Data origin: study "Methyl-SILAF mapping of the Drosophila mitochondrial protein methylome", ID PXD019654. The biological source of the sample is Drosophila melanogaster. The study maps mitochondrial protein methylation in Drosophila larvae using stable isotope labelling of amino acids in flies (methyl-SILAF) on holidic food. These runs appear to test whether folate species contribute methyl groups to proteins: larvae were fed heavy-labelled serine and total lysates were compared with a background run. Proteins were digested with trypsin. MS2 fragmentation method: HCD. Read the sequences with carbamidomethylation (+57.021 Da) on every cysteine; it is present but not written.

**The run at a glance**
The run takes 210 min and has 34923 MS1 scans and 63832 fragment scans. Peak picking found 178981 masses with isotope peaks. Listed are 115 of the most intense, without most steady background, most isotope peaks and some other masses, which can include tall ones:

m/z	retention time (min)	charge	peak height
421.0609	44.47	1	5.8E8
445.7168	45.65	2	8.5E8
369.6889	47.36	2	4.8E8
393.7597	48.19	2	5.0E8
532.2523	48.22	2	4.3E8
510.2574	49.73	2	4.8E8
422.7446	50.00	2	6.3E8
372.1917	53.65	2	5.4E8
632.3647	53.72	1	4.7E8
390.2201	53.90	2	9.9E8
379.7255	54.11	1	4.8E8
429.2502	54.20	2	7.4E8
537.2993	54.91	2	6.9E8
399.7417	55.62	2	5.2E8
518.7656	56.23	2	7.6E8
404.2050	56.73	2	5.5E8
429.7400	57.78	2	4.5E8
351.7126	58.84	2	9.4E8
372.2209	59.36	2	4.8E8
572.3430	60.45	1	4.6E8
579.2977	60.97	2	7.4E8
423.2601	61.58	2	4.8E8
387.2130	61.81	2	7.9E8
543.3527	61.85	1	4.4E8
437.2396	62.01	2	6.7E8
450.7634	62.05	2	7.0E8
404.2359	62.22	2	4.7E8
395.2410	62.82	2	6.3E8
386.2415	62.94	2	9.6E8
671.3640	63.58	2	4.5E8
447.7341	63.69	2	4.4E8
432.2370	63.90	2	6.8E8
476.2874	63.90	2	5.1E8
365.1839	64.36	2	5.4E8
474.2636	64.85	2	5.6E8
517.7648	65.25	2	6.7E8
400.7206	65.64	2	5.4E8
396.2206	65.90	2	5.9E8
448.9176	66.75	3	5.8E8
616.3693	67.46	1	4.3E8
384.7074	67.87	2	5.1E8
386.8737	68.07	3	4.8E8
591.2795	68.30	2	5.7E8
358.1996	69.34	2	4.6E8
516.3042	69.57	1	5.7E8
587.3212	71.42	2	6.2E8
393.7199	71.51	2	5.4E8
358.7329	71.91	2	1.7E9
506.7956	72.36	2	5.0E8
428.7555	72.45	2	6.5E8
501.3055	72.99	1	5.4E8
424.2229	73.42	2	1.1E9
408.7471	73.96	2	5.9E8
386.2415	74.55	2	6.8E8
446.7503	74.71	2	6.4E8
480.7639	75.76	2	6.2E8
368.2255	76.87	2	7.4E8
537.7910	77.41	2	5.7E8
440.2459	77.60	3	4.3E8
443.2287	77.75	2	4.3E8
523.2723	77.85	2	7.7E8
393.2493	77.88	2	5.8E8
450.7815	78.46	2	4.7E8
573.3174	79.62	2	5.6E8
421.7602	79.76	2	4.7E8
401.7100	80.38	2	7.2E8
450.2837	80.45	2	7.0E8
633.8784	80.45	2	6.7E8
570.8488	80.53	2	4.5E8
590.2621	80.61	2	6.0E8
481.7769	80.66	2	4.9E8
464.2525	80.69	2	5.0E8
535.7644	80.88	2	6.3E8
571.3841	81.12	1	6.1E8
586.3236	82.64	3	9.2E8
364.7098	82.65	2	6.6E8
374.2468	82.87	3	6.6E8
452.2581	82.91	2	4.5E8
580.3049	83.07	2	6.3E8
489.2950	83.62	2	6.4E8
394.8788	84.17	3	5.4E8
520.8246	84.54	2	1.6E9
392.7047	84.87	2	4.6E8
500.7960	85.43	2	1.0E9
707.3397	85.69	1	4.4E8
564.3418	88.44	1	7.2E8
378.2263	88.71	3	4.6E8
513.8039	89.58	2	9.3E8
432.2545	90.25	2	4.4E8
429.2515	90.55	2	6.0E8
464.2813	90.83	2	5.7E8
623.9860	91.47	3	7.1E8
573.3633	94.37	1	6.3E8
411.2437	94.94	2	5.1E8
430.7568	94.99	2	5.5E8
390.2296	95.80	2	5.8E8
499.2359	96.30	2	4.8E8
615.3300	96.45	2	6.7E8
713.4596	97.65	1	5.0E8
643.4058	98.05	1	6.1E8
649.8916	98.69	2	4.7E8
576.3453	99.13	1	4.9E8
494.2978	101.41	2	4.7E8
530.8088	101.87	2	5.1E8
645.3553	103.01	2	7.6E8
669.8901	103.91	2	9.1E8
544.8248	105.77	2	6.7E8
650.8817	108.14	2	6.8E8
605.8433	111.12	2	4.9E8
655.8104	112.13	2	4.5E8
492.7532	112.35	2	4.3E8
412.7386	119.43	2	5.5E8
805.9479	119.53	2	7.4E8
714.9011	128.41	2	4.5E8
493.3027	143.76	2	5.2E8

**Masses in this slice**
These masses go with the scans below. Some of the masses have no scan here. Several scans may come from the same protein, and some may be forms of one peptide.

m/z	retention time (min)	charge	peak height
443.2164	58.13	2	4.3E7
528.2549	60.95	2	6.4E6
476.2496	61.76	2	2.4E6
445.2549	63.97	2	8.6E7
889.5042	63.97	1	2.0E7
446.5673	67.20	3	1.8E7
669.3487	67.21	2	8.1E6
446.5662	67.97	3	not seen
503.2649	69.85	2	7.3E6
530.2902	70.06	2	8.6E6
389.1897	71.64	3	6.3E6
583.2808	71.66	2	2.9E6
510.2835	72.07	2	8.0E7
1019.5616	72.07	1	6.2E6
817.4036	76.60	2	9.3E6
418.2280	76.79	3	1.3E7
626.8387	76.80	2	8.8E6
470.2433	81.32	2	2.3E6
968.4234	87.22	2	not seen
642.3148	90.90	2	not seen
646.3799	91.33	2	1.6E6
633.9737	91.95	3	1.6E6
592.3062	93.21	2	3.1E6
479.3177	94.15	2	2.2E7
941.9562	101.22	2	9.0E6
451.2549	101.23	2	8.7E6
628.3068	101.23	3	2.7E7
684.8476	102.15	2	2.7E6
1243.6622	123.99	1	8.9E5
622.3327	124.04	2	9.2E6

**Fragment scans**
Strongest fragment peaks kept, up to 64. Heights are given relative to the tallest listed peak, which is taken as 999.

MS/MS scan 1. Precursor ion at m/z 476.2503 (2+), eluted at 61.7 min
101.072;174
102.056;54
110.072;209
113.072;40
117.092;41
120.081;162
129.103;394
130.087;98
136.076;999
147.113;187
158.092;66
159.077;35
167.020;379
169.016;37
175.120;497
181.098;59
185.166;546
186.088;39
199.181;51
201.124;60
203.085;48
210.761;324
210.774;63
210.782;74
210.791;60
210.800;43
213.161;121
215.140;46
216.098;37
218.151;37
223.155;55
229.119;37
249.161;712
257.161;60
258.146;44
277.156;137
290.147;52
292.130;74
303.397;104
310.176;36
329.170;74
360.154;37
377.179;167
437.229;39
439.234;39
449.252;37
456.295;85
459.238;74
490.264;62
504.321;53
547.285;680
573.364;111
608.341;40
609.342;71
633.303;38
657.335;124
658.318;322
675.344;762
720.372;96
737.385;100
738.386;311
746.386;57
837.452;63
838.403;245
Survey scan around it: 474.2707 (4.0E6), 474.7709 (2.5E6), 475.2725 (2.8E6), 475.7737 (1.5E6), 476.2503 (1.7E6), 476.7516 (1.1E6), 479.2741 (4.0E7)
Fragment matches: {"101.072": "imm(Q)", "136.076": "imm(Y)", "158.092": "y1-NH3", "175.120": "y1", "186.088": "int QG", "201.124": "int LS", "249.161": "a2", "258.146": "int GLS", "277.156": "b2", "290.147": "y2", "292.130": "int YQ", "329.170": "y6-H2O^2+", "360.154": "y3-NH3", "377.179": "y3", "490.264": "y4", "547.285": "y5", "657.335": "y6-H2O", "658.318": "y6-NH3", "675.344": "y6", "838.403": "y7"}
Call: LYQGLSDR, 99%
Protein: Ferritin light chain (Fer2LCH, Q9VA83)

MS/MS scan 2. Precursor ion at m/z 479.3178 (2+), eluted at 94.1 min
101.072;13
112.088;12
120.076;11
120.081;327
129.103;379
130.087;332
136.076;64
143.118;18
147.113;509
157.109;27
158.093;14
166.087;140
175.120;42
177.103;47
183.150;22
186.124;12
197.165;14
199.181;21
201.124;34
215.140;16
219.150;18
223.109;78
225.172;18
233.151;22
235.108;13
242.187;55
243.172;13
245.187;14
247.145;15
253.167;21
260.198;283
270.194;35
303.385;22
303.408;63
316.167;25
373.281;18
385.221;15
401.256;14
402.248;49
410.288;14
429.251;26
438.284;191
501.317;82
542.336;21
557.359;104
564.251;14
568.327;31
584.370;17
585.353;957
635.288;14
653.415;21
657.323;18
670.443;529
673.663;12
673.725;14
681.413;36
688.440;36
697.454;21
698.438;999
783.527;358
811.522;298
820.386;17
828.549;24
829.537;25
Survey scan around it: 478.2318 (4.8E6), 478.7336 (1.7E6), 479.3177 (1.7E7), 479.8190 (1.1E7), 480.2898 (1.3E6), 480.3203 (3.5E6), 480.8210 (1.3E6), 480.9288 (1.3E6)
Fragment matches: {"112.088": "imm(R-NH3)", "120.081": "imm(F)", "129.103": "y1-H2O", "130.087": "y1-NH3", "147.113": "y1", "242.187": "y2-H2O", "243.172": "y2-NH3", "253.167": "b2-NH3", "260.198": "y2", "270.194": "b2", "316.167": "int PAF", "373.281": "y3", "410.288": "a4", "429.251": "int LPAF", "438.284": "b4", "542.336": "int PAFII", "557.359": "a5", "568.327": "b5-NH3", "585.353": "b5", "670.443": "a6", "681.413": "b6-NH3", "688.440": "y6", "698.438": "b6", "783.527": "a7", "811.522": "b7"}
Call: RLPAFIIK, 99%
Protein: Isoform B of Pyruvate dehydrogenase E1 component subunit beta, mitochondrial (Pdhb, Q7K5K3-2)

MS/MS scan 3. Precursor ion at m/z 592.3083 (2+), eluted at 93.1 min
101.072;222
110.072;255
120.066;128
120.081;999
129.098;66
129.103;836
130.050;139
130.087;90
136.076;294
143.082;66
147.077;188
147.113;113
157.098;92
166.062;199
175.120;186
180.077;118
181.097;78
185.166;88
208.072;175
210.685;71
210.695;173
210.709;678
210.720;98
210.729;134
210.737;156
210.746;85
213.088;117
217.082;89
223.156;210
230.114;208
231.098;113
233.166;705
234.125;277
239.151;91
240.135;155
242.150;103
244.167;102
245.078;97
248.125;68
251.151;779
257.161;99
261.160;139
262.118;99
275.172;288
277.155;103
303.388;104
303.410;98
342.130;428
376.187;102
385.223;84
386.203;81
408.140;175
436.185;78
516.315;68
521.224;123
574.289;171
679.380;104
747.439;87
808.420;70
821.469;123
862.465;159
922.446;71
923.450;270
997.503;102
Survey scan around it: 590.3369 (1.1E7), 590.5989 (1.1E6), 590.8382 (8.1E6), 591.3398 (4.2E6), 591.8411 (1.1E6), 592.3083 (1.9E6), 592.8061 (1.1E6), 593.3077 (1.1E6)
Fragment matches: {"101.072": "imm(Q)", "120.081": "imm(F)", "130.050": "y1-NH3", "136.076": "imm(Y)", "147.077": "y1", "233.166": "a2", "257.161": "y2-H2O", "261.160": "b2", "275.172": "y2", "376.187": "b3", "385.223": "y3-H2O", "386.203": "y3-NH3", "408.140": "int DEY", "516.315": "y4", "521.224": "int DEYL", "679.380": "y5", "808.420": "y6", "923.450": "y7"}
Call: LFDEYLQKQ, 99%
Protein: Ferritin light chain (Fer2LCH, Q9VA83)

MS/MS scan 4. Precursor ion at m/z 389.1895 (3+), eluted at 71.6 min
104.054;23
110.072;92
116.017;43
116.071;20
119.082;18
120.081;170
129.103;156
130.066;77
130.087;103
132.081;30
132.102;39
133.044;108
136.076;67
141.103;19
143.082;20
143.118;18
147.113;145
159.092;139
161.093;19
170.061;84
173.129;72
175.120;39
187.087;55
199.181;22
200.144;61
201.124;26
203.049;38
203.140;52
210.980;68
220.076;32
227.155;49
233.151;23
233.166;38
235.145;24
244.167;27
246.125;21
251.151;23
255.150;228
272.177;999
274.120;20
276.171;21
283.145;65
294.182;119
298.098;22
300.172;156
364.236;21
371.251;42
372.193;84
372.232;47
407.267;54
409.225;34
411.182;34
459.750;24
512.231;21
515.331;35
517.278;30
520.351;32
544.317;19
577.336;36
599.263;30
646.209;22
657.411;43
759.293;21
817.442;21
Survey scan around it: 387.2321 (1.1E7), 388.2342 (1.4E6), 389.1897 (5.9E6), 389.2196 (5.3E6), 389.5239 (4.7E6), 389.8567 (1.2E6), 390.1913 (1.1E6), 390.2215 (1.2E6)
Fragment matches: {"110.072": "imm(H)", "120.081": "imm(F)", "129.103": "y1-H2O", "130.087": "y1-NH3", "133.044": "a1", "147.113": "y1", "220.076": "a2", "276.171": "y2-H2O", "294.182": "y2", "364.236": "int HLI", "407.267": "y3", "409.225": "y6^2+", "411.182": "int CHL", "459.750": "y7^2+", "512.231": "int TCHL", "520.351": "y4", "646.209": "b5", "657.411": "y5", "759.293": "b6", "817.442": "y6"}
Call: CSTCHLIFK, 99%
Protein: Adrenodoxin-like protein 2, mitochondrial (Fdx2, Q8SZA8)

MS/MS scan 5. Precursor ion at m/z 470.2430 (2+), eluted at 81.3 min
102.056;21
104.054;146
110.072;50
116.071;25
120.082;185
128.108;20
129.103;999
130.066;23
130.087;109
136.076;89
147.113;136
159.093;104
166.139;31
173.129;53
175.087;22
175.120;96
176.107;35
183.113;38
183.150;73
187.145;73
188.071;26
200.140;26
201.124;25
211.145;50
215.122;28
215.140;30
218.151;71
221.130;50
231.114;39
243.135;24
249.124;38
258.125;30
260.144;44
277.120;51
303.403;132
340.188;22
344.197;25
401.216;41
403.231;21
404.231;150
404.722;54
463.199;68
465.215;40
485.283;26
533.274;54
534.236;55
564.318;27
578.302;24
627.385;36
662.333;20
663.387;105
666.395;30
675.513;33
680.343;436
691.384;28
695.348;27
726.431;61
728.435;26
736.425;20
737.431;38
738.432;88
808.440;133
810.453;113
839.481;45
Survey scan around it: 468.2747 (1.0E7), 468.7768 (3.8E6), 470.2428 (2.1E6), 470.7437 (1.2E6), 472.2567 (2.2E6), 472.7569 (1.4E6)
Fragment matches: {"102.056": "imm(E)", "104.054": "imm(M)", "120.082": "imm(F)", "129.103": "y1-H2O", "130.087": "y1-NH3", "147.113": "y1", "159.093": "imm(W)", "200.140": "y2-H2O", "201.124": "y2-NH3", "218.151": "y2", "260.144": "b2", "404.231": "y3", "404.722": "y6^2+", "463.199": "int FEW", "533.274": "y4", "534.236": "int FEWA", "662.333": "y5-H2O", "680.343": "y5", "808.440": "y6"}
Call: MKFEWAK, 99%
Protein: Isoform B of Pyruvate dehydrogenase E1 component subunit beta, mitochondrial (Pdhb, Q7K5K3-2)

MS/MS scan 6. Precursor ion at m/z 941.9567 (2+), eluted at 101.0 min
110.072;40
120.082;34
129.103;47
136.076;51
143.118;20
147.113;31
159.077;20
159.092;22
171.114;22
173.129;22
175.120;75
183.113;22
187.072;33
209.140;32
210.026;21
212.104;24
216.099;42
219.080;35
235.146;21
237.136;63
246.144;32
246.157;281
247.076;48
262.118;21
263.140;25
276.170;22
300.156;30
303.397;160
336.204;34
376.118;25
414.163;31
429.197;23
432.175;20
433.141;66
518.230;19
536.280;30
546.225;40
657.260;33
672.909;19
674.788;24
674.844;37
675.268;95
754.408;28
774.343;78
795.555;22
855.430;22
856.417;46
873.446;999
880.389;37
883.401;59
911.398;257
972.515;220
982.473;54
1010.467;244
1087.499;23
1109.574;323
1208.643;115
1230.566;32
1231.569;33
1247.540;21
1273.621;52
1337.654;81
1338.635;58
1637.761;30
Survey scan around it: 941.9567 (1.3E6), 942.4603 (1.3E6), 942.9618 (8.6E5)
Fragment matches: {"110.072": "imm(H)", "143.118": "int GL-CO", "159.077": "int EG-CO", "171.114": "int GL", "175.120": "y1", "187.072": "int EG", "209.140": "int VH-CO", "219.080": "a2", "237.136": "int VH", "246.157": "y2", "247.076": "b2", "300.156": "int EGL", "336.204": "int VHV", "376.118": "b3", "429.197": "int EGLE", "433.141": "b4", "518.230": "a5", "546.225": "b5", "657.260": "b6-H2O", "675.268": "b6", "774.343": "b7", "855.430": "y8-H2O", "856.417": "y8-NH3", "873.446": "y8", "883.401": "a8", "911.398": "b8", "972.515": "y9", "982.473": "a9", "1010.467": "b9", "1109.574": "y10", "1208.643": "y11", "1637.761": "b15"}
Call: DMEGLEVHVPSTINDAR, 99%
Protein: Adrenodoxin-like protein 2, mitochondrial (Fdx2, Q8SZA8)

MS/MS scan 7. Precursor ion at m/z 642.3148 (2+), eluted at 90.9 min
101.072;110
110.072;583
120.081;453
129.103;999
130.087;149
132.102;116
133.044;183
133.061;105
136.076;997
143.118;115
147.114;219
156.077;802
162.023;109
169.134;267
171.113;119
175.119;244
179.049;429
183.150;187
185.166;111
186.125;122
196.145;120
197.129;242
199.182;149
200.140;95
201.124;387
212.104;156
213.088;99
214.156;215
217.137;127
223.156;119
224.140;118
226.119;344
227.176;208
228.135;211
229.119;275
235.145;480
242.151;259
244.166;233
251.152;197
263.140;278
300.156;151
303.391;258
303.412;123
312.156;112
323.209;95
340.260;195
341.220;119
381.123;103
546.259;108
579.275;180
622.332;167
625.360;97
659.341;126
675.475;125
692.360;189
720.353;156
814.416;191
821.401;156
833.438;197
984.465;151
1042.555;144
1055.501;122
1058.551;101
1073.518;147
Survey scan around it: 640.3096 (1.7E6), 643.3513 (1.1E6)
Fragment matches: {"136.076": "imm(Y)", "175.119": "y1", "201.124": "a2", "229.119": "b2", "300.156": "b3", "579.275": "y5", "692.360": "y6", "821.401": "y7", "984.465": "y8", "1055.501": "y9"}
Call: DLAYELTDTSR, 90%
Protein: Adrenodoxin-like protein 2, mitochondrial (Fdx2, Q8SZA8)

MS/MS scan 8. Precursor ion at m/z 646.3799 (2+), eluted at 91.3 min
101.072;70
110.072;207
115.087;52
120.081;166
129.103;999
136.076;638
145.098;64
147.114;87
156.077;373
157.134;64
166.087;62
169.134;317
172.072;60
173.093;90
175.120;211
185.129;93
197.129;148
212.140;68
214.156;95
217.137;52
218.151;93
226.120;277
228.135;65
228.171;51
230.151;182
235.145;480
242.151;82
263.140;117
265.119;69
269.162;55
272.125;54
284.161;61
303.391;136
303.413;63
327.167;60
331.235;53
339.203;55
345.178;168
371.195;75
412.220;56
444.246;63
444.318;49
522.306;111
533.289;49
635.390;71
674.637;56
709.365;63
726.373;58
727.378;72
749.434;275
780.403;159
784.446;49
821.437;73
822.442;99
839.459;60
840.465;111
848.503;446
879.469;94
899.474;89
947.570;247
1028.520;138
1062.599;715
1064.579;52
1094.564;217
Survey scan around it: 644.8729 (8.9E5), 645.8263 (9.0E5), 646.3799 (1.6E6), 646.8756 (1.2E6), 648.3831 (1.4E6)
Fragment matches: {"120.081": "imm(F)", "175.120": "y1", "212.140": "b2-H2O", "230.151": "b2", "327.167": "b3-H2O", "345.178": "b3", "444.246": "b4", "522.306": "y4", "635.390": "y5", "749.434": "y6", "848.503": "y7", "947.570": "y8", "1062.599": "y9"}
Call: TKDVVNITFVR, 90%
Protein: Adrenodoxin-like protein 2, mitochondrial (Fdx2, Q8SZA8)

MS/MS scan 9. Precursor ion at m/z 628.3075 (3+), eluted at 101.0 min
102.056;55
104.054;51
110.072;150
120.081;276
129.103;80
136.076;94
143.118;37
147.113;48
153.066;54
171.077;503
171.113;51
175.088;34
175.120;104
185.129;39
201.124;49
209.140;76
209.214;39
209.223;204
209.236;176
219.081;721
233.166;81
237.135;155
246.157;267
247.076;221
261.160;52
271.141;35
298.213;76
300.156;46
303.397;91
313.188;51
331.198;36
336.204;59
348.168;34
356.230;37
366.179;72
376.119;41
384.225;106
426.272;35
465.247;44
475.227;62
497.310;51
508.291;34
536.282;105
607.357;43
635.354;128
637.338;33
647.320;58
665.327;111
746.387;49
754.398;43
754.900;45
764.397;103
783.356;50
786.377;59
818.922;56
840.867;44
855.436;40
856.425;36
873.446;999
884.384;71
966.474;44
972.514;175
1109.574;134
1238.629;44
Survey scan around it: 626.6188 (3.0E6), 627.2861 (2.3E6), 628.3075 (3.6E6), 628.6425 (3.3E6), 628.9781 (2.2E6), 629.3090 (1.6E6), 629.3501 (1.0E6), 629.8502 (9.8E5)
Same neutral mass as scan 6, at another charge and at about the same time. Recurring here: that scan's b2, b3, y1, y2, y8, y9 and y10.
Fragment matches: {"102.056": "imm(E)", "104.054": "imm(M)", "110.072": "imm(H)", "143.118": "int GL-CO", "171.113": "int GL", "175.120": "y1", "209.140": "int VH-CO", "219.081": "a2", "237.135": "int VH", "246.157": "y2", "247.076": "b2", "300.156": "int EGL", "336.204": "int VHV", "348.168": "int EVH-H2O", "366.179": "int EVH", "376.119": "b3", "465.247": "int EVHV", "475.227": "y4", "754.398": "y14^2+", "754.900": "y14^2+ isotope", "818.922": "y15^2+", "855.436": "y8-H2O", "856.425": "y8-NH3", "873.446": "y8", "972.514": "y9", "1109.574": "y10"}
Call: DMEGLEVHVPSTINDAR, 99%
Protein: Adrenodoxin-like protein 2, mitochondrial (Fdx2, Q8SZA8)

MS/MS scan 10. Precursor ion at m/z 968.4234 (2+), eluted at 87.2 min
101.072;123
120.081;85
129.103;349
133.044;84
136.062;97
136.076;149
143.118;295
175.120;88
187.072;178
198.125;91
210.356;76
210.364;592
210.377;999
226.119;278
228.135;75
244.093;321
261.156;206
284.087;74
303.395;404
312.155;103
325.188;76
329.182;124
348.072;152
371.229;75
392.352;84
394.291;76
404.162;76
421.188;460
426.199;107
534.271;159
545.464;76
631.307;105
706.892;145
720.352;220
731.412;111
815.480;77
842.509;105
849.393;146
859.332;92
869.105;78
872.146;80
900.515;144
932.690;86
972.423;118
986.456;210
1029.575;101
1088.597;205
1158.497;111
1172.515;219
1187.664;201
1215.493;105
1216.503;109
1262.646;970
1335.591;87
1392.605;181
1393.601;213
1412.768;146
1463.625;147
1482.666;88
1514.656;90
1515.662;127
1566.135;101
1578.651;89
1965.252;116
Fragment matches: none made
Call: unknown

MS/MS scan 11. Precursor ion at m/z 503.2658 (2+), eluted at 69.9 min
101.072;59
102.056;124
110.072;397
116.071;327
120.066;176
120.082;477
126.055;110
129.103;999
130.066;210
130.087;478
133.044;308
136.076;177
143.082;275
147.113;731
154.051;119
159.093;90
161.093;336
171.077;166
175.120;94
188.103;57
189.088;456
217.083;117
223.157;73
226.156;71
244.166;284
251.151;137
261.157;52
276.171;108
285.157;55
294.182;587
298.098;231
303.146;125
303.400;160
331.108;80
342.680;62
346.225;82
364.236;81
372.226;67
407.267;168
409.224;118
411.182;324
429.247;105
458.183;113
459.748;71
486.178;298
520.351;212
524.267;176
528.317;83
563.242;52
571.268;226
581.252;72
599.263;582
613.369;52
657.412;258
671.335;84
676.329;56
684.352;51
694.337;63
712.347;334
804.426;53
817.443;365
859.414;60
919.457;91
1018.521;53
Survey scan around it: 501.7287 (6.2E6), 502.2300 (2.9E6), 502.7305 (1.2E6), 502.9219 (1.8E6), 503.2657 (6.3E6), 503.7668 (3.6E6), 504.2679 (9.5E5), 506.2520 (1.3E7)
Relative to scan 4, the neutral mass is about 160.03 Da lighter. The peaks in common include that scan's y1, y2, y3, y4, y5, y6, y6^2+ and y7^2+. Shifted by that mass: that scan's b5 to 486.178 (b4 here), b6 to 599.263 (b5 here).
Fragment matches: {"110.072": "imm(H)", "120.082": "imm(F)", "129.103": "y1-H2O", "130.087": "y1-NH3", "133.044": "imm(C(cam))", "147.113": "y1", "161.093": "a2", "171.077": "b2-H2O", "189.088": "b2", "223.157": "int HL-CO", "251.151": "int HL", "276.171": "y2-H2O", "294.182": "y2", "298.098": "int CH", "331.108": "b3-H2O", "364.236": "int HLI", "407.267": "y3", "409.224": "y6^2+", "411.182": "int CHL", "458.183": "a4", "459.748": "y7^2+", "486.178": "b4", "520.351": "y4", "524.267": "int CHLI", "571.268": "a5", "581.252": "b5-H2O", "599.263": "b5", "657.412": "y5", "684.352": "a6", "694.337": "b6-H2O", "712.347": "b6", "817.443": "y6", "859.414": "b7"}
Call: STCHLIFK, 99%
Protein: Adrenodoxin-like protein 2, mitochondrial (Fdx2, Q8SZA8)

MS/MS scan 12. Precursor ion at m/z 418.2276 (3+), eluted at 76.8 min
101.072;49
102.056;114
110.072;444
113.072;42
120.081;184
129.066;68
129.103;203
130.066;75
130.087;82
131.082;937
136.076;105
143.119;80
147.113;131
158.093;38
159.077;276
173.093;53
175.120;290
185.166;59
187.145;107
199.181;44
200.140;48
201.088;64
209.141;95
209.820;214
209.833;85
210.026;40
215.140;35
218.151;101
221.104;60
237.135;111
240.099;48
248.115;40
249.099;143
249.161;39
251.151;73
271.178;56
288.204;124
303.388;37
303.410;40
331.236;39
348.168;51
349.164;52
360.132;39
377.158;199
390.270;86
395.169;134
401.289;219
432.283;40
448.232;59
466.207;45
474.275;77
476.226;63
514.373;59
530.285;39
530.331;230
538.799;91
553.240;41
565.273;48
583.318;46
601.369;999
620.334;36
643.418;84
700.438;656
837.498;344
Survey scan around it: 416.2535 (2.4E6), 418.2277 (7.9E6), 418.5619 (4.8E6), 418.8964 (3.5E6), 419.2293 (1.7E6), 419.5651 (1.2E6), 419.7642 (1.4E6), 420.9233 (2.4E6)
Fragment matches: {"101.072": "imm(Q)", "102.056": "imm(E)", "110.072": "imm(H)", "131.082": "a2", "158.093": "y1-NH3", "159.077": "b2", "173.093": "int AE-CO", "175.120": "y1", "201.088": "int AE", "209.141": "int HV-CO", "237.135": "int HV", "271.178": "y2-NH3", "288.204": "y2", "377.158": "int EQH-H2O", "395.169": "int EQH", "401.289": "y3", "466.207": "int AEQH", "474.275": "y8-H2O^2+", "530.331": "y4", "538.799": "y9-H2O^2+", "553.240": "b5", "583.318": "y10^2+", "601.369": "y5", "700.438": "y6", "837.498": "y7"}
Call: SAEQHVAEILR, 99%
Protein: Isoform B of Pyruvate dehydrogenase E1 component subunit beta, mitochondrial (Pdhb, Q7K5K3-2)

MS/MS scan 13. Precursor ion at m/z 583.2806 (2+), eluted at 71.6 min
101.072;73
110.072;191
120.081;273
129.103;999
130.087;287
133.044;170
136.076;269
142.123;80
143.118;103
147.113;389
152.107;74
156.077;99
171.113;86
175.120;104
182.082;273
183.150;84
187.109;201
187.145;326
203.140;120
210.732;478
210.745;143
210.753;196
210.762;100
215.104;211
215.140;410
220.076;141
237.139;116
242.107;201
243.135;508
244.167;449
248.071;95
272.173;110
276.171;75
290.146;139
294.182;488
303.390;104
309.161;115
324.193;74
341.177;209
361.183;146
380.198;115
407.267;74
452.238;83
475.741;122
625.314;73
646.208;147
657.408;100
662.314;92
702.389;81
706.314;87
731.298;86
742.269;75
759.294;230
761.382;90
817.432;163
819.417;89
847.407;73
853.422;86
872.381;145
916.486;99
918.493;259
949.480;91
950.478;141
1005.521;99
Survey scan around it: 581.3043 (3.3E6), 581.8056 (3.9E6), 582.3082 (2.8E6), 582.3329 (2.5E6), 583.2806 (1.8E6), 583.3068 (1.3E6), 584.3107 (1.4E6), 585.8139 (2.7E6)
Same neutral mass as scan 4, at another charge and at about the same time. Recurring here: that scan's b5, b6, y1, y2, y3 and y5.
Fragment matches: {"110.072": "imm(H)", "120.081": "imm(F)", "129.103": "y1-H2O", "130.087": "y1-NH3", "133.044": "a1", "147.113": "y1", "220.076": "a2", "248.071": "b2", "276.171": "y2-H2O", "294.182": "y2", "407.267": "y3", "646.208": "b5", "657.408": "y5", "731.298": "a6", "759.294": "b6", "872.381": "b7", "918.493": "y7", "1005.521": "y8"}
Call: CSTCHLIFK, 99%
Protein: Adrenodoxin-like protein 2, mitochondrial (Fdx2, Q8SZA8)

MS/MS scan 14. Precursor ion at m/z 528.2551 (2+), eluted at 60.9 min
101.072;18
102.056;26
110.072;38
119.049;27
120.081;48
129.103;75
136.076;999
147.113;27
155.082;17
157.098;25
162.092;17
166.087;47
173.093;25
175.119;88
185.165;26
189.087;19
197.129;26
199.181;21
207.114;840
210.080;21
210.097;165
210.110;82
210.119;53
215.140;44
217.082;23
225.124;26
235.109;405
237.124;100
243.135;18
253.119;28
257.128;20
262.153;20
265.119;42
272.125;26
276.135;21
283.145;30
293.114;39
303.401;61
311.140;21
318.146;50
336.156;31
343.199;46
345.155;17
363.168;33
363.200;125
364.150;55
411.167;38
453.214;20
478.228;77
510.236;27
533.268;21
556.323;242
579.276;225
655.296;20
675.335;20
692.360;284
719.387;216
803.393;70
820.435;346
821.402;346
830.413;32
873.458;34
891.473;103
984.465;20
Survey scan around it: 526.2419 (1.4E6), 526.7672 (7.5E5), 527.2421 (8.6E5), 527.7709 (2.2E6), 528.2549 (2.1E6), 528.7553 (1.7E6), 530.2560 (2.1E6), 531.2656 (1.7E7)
Against scan 7, this peptide measures about 228.12 Da lighter. Recurring here: that scan's y1, y5, y6, y7 and y8.
Fragment matches: {"102.056": "imm(E)", "136.076": "imm(Y)", "175.119": "y1", "189.087": "int TS", "197.129": "int LT-H2O", "207.114": "a2", "215.140": "int LT", "217.082": "int TD", "225.124": "int EL-H2O", "235.109": "b2", "243.135": "int EL", "262.153": "y2", "265.119": "int YE-CO", "293.114": "int YE", "336.156": "a3", "363.200": "y3", "364.150": "b3", "478.228": "y4", "579.276": "y5", "675.335": "y6-NH3", "692.360": "y6", "803.393": "y7-H2O", "821.402": "y7", "984.465": "y8"}
Call: AYELTDTSR, 99%
Protein: Adrenodoxin-like protein 2, mitochondrial (Fdx2, Q8SZA8)

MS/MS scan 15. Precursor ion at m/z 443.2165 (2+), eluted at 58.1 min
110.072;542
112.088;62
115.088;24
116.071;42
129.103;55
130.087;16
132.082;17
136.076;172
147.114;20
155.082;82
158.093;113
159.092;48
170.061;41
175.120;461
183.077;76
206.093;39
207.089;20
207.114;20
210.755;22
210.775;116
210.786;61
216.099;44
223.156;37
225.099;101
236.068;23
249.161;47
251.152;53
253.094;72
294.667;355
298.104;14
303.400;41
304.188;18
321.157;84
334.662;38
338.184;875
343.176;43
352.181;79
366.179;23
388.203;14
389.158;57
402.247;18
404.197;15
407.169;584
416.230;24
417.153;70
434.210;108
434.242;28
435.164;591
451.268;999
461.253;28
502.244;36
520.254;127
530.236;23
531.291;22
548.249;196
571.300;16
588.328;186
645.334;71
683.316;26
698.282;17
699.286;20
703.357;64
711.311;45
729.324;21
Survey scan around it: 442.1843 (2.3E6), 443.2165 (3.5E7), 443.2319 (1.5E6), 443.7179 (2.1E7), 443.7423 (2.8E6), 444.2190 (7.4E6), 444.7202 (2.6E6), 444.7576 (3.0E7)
Fragment matches: none made
Call: no peptide assigned

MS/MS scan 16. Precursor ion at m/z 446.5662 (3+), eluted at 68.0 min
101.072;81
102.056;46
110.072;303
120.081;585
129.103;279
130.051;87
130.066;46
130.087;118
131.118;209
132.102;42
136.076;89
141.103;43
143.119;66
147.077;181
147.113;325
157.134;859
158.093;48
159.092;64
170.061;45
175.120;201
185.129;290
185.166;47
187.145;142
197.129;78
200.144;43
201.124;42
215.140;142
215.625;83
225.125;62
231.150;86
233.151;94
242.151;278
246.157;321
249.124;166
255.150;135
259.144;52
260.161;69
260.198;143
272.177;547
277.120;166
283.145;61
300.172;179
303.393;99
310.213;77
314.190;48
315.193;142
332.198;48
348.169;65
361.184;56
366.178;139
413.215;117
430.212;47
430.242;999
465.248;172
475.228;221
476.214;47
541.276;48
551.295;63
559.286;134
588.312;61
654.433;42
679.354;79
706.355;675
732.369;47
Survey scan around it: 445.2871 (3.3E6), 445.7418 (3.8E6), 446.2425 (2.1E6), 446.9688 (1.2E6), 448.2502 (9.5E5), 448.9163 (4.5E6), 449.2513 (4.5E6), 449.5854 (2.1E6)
Against scan 6, the neutral mass is about 545.22 Da lighter. Recurring here: scan 6's y1 and y2. Shifted by that mass: that scan's b8 to 366.178 (b3 here), b9 to 465.248 (b4 here).
Fragment matches: {"102.056": "a1", "110.072": "imm(H)", "158.093": "y1-NH3", "175.120": "y1", "201.124": "a2", "246.157": "y2", "348.169": "b3-H2O", "361.184": "y3", "366.178": "b3", "465.248": "b4", "475.228": "y4", "588.312": "y5", "732.369": "b7-H2O"}
Call: EVHVPSTINDAR, 99%
Protein: Adrenodoxin-like protein 2, mitochondrial (Fdx2, Q8SZA8)

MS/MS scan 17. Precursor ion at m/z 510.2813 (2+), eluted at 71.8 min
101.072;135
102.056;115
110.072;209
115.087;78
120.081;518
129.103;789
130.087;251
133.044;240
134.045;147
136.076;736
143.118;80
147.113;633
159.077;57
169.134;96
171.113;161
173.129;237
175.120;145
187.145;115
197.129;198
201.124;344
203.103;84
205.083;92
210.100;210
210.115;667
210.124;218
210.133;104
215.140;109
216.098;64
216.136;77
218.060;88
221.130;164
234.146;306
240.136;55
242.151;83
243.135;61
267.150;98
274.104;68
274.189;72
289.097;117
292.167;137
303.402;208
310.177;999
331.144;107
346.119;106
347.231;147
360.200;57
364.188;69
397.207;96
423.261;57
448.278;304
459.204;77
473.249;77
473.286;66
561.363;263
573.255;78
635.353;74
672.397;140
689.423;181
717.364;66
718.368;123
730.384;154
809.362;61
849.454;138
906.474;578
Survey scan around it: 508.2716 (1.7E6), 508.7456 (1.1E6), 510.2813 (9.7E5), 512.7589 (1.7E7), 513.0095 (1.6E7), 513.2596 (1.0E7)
Fragment matches: {"101.072": "imm(Q)", "129.103": "y1-H2O", "130.087": "y1-NH3", "133.044": "imm(C(cam))", "143.118": "a2", "147.113": "y1", "171.113": "b2", "216.136": "y2-H2O", "234.146": "y2", "331.144": "b3", "346.119": "int GCQ", "347.231": "y3", "448.278": "y4", "459.204": "b4", "561.363": "y5", "672.397": "y6-NH3", "689.423": "y6", "849.454": "y7", "906.474": "y8"}
Call: LGCQITLSK, 99%
Protein: Adrenodoxin-like protein 2, mitochondrial (Fdx2, Q8SZA8)

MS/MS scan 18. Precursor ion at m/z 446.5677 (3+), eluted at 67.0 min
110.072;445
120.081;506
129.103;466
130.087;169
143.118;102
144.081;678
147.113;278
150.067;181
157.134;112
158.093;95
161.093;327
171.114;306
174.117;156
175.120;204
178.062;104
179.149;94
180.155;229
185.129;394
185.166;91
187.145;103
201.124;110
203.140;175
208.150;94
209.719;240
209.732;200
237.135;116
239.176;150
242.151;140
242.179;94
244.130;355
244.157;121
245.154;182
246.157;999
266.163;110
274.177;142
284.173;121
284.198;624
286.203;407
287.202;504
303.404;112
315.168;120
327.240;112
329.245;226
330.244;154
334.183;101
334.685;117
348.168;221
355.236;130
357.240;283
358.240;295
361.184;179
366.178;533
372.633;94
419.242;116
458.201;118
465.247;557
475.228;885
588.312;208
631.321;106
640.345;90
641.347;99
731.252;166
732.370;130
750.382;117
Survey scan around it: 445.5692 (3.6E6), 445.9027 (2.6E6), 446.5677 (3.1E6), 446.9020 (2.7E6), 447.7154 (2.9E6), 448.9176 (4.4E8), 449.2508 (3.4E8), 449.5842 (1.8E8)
The same precursor as scan 16. The peaks in common include scan 16's b3, b4, y1, y2, y3, y4 and y5.
Fragment matches: {"110.072": "imm(H)", "158.093": "y1-NH3", "175.120": "y1", "201.124": "a2", "246.157": "y2", "348.168": "b3-H2O", "361.184": "y3", "366.178": "b3", "458.201": "y4-NH3", "465.247": "b4", "475.228": "y4", "588.312": "y5", "631.321": "b6-H2O", "732.370": "b7-H2O", "750.382": "b7"}
Call: EVHVPSTINDAR, 99%
Protein: Adrenodoxin-like protein 2, mitochondrial (Fdx2, Q8SZA8)

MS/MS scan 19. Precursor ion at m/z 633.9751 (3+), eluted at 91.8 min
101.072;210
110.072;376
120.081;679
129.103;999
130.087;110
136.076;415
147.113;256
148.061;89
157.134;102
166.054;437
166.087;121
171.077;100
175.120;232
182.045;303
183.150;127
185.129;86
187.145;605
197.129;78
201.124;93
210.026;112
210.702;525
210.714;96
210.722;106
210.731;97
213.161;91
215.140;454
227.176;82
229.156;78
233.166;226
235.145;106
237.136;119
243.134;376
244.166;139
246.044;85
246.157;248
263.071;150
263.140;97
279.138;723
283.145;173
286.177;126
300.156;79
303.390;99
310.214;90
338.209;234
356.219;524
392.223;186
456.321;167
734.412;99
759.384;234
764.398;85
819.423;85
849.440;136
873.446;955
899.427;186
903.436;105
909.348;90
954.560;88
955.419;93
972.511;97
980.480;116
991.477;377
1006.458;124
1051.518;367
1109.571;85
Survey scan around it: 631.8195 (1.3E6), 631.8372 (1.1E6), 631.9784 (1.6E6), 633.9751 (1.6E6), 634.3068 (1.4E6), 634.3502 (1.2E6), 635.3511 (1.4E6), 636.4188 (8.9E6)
Fragment matches: {"110.072": "imm(H)", "175.120": "y1", "246.157": "y2", "263.071": "b2", "873.446": "y8", "972.511": "y9", "1109.571": "y10"}
Call: DM(ox)EGLEVHVPSTINDAR picked at isotope +1, 75% or anything else, 25%
Protein: Adrenodoxin-like protein 2, mitochondrial (Fdx2, Q8SZA8), if the peptide is right

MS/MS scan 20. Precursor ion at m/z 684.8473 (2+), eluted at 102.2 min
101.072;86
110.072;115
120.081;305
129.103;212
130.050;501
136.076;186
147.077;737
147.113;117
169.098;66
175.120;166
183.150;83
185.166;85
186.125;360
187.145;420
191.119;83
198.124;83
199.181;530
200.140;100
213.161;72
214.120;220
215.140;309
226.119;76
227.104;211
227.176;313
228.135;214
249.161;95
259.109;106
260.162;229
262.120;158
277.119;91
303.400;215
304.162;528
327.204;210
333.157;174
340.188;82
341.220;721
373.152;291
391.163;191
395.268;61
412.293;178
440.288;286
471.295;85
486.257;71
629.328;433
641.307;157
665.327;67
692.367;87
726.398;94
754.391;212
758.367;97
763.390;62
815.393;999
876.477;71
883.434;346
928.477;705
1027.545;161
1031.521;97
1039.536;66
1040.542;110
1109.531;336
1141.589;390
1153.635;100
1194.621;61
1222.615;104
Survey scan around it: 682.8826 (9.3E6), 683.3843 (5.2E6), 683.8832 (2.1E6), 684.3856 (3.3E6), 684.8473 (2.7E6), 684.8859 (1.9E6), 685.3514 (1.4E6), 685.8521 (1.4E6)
Fragment matches: {"101.072": "imm(Q)", "110.072": "imm(H)", "120.081": "imm(F)", "130.050": "y1-NH3", "147.077": "y1", "191.119": "a2", "260.162": "y2", "340.188": "int IEP", "486.257": "y4", "641.307": "b6", "726.398": "a7", "754.391": "b7", "883.434": "b8", "1109.531": "b10", "1194.621": "a11", "1222.615": "b11"}
Call: FAGIDHIEPEIQ, 70% or anything else, 30%
Protein: Ferritin light chain (Fer2LCH, Q9VA83), if the peptide is right

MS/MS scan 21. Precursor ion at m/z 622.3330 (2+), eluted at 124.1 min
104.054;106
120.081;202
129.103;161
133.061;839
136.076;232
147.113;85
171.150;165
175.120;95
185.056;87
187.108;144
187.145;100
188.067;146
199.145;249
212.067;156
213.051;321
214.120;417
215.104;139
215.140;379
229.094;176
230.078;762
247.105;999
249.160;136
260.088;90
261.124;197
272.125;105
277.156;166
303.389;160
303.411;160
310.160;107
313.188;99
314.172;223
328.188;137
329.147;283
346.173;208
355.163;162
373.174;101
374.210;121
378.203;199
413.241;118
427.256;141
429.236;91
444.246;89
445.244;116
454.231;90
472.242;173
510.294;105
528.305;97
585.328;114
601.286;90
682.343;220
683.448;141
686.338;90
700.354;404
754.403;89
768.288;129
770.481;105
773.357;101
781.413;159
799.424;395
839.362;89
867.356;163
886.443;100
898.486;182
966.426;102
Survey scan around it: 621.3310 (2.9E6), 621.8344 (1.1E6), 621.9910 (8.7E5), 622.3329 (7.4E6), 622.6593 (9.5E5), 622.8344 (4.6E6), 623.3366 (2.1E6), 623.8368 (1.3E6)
Fragment matches: {"129.103": "a2", "133.061": "y1", "171.150": "int VV-CO", "187.108": "int DV-CO", "199.145": "int VV", "214.120": "int VN", "215.104": "int DV", "229.094": "y2-H2O", "230.078": "y2-NH3", "247.105": "y2", "260.088": "int GDS", "272.125": "b3", "313.188": "int VVN", "314.172": "int DVV", "328.188": "int LDV", "329.147": "y3-NH3", "346.173": "y3", "373.174": "int GDSL", "413.241": "int DVVV", "427.256": "int LDVV", "429.236": "int DSLL", "444.246": "a5", "445.244": "y4", "454.231": "b5-H2O", "472.242": "b5", "585.328": "b6", "682.343": "b7-H2O", "700.354": "b7", "781.413": "b8-H2O", "799.424": "b8", "898.486": "b9"}
Call: VGDSLLDVVVNN, 99%
Protein: Adrenodoxin-like protein 2, mitochondrial (Fdx2, Q8SZA8)

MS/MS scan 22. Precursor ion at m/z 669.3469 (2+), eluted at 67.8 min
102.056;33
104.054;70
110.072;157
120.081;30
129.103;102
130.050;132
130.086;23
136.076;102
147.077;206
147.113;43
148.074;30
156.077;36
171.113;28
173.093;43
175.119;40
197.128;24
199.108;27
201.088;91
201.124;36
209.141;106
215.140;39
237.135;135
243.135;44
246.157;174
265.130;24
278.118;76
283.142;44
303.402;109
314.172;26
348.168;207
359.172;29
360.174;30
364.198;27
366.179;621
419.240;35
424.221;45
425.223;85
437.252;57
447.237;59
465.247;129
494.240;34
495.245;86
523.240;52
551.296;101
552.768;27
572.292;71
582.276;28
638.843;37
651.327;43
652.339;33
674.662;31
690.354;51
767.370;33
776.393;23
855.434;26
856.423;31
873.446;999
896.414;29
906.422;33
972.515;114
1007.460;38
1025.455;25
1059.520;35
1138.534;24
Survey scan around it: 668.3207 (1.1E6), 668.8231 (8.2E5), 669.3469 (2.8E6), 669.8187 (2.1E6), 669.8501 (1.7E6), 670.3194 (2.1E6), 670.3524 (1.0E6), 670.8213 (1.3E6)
Same neutral mass as scan 18, in a different charge state. Recurring here: that scan's b3, b4, y1 and y2.
Fragment matches: {"102.056": "a1", "110.072": "imm(H)", "175.119": "y1", "197.128": "int VP", "201.124": "a2", "209.141": "int VH-CO", "215.140": "int TI", "237.135": "int VH", "246.157": "y2", "348.168": "b3-H2O", "366.179": "b3", "437.252": "a4", "447.237": "b4-H2O", "465.247": "b4", "776.393": "y7", "855.434": "y8-H2O", "856.423": "y8-NH3", "873.446": "y8", "972.515": "y9"}
Call: EVHVPSTINDAR, 90%
Protein: Adrenodoxin-like protein 2, mitochondrial (Fdx2, Q8SZA8)

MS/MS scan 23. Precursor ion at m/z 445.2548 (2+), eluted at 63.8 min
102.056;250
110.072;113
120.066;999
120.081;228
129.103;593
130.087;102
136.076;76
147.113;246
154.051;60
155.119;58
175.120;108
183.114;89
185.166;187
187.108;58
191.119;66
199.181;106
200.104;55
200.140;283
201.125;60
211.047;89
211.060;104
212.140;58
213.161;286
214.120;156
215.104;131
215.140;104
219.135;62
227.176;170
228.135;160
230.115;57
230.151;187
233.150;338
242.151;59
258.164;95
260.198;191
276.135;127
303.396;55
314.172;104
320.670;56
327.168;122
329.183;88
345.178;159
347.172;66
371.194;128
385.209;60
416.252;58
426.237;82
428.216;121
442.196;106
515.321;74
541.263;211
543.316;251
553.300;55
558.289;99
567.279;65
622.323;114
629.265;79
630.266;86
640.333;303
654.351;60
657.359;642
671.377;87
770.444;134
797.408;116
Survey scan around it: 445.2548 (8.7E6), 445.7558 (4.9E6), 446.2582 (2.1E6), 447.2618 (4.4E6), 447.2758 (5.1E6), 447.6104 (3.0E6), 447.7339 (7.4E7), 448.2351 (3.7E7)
Fragment matches: {"102.056": "y1-H2O", "120.066": "y1", "212.140": "b2-H2O", "215.140": "y2-H2O", "230.151": "b2", "233.150": "y2", "314.172": "int DVV", "320.670": "b6-NH3^2+", "327.168": "b3-H2O", "329.183": "b6^2+", "345.178": "b3", "426.237": "b4-H2O", "428.216": "int DVVN", "515.321": "a5", "543.316": "b5", "640.333": "b6-NH3", "657.359": "b6", "770.444": "b7"}
Call: TKDVVNIT, 98%
Protein: Adrenodoxin-like protein 2, mitochondrial (Fdx2, Q8SZA8)

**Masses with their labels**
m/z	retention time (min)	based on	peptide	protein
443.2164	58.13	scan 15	no label	-
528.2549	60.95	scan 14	AYELTDTSR	Fdx2
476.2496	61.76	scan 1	LYQGLSDR	Fer2LCH
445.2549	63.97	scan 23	TKDVVNIT	Fdx2
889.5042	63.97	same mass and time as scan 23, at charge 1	TKDVVNIT	Fdx2
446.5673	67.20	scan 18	EVHVPSTINDAR	Fdx2
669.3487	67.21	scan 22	EVHVPSTINDAR	Fdx2
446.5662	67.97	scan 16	EVHVPSTINDAR	Fdx2
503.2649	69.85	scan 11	STCHLIFK	Fdx2
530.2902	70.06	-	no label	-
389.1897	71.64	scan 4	CSTCHLIFK	Fdx2
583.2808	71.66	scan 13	CSTCHLIFK	Fdx2
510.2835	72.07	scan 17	LGCQITLSK	Fdx2
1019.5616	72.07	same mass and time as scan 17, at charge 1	LGCQITLSK	Fdx2
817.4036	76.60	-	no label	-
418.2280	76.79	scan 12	SAEQHVAEILR	Pdhb
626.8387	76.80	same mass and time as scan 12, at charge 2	SAEQHVAEILR	Pdhb
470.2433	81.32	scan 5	MKFEWAK	Pdhb
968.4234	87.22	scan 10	no label	-
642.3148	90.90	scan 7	DLAYELTDTSR	Fdx2
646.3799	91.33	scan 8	TKDVVNITFVR	Fdx2
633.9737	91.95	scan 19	DM(ox)EGLEVHVPSTINDAR picked at isotope +1 (uncertain)	Fdx2, if the peptide is right
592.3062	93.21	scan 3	LFDEYLQKQ	Fer2LCH
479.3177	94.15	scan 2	RLPAFIIK	Pdhb
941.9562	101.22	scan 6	DMEGLEVHVPSTINDAR	Fdx2
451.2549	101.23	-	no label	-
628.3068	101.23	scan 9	DMEGLEVHVPSTINDAR	Fdx2
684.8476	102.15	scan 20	FAGIDHIEPEIQ (uncertain)	Fer2LCH, if the peptide is right
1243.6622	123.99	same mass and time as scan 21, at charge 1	VGDSLLDVVVNN	Fdx2
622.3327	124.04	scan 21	VGDSLLDVVVNN	Fdx2

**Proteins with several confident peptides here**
- Scans 1 and 3: 2 peptides of Ferritin light chain (Fer2LCH, Q9VA83). These scans cover residues 92-99 and 219-227 of its 227 residues. Scan 20 may belong here too.
- Scans 2, 5 and 12: 3 peptides of Isoform B of Pyruvate dehydrogenase E1 component subunit beta, mitochondrial (Pdhb, Q7K5K3-2). These scans cover residues 201-207, 235-245 and 260-267 of its 273 residues.
- Scans 4, 6, 7, 8, 9, 11, 13, 14, 16, 17, 18, 21, 22 and 23: 10 peptides of Adrenodoxin-like protein 2, mitochondrial (Fdx2, Q8SZA8). These scans cover residues 37-47, 59-70, 86-94 and 114-150 of its 152 residues. Scan 19 may belong here too.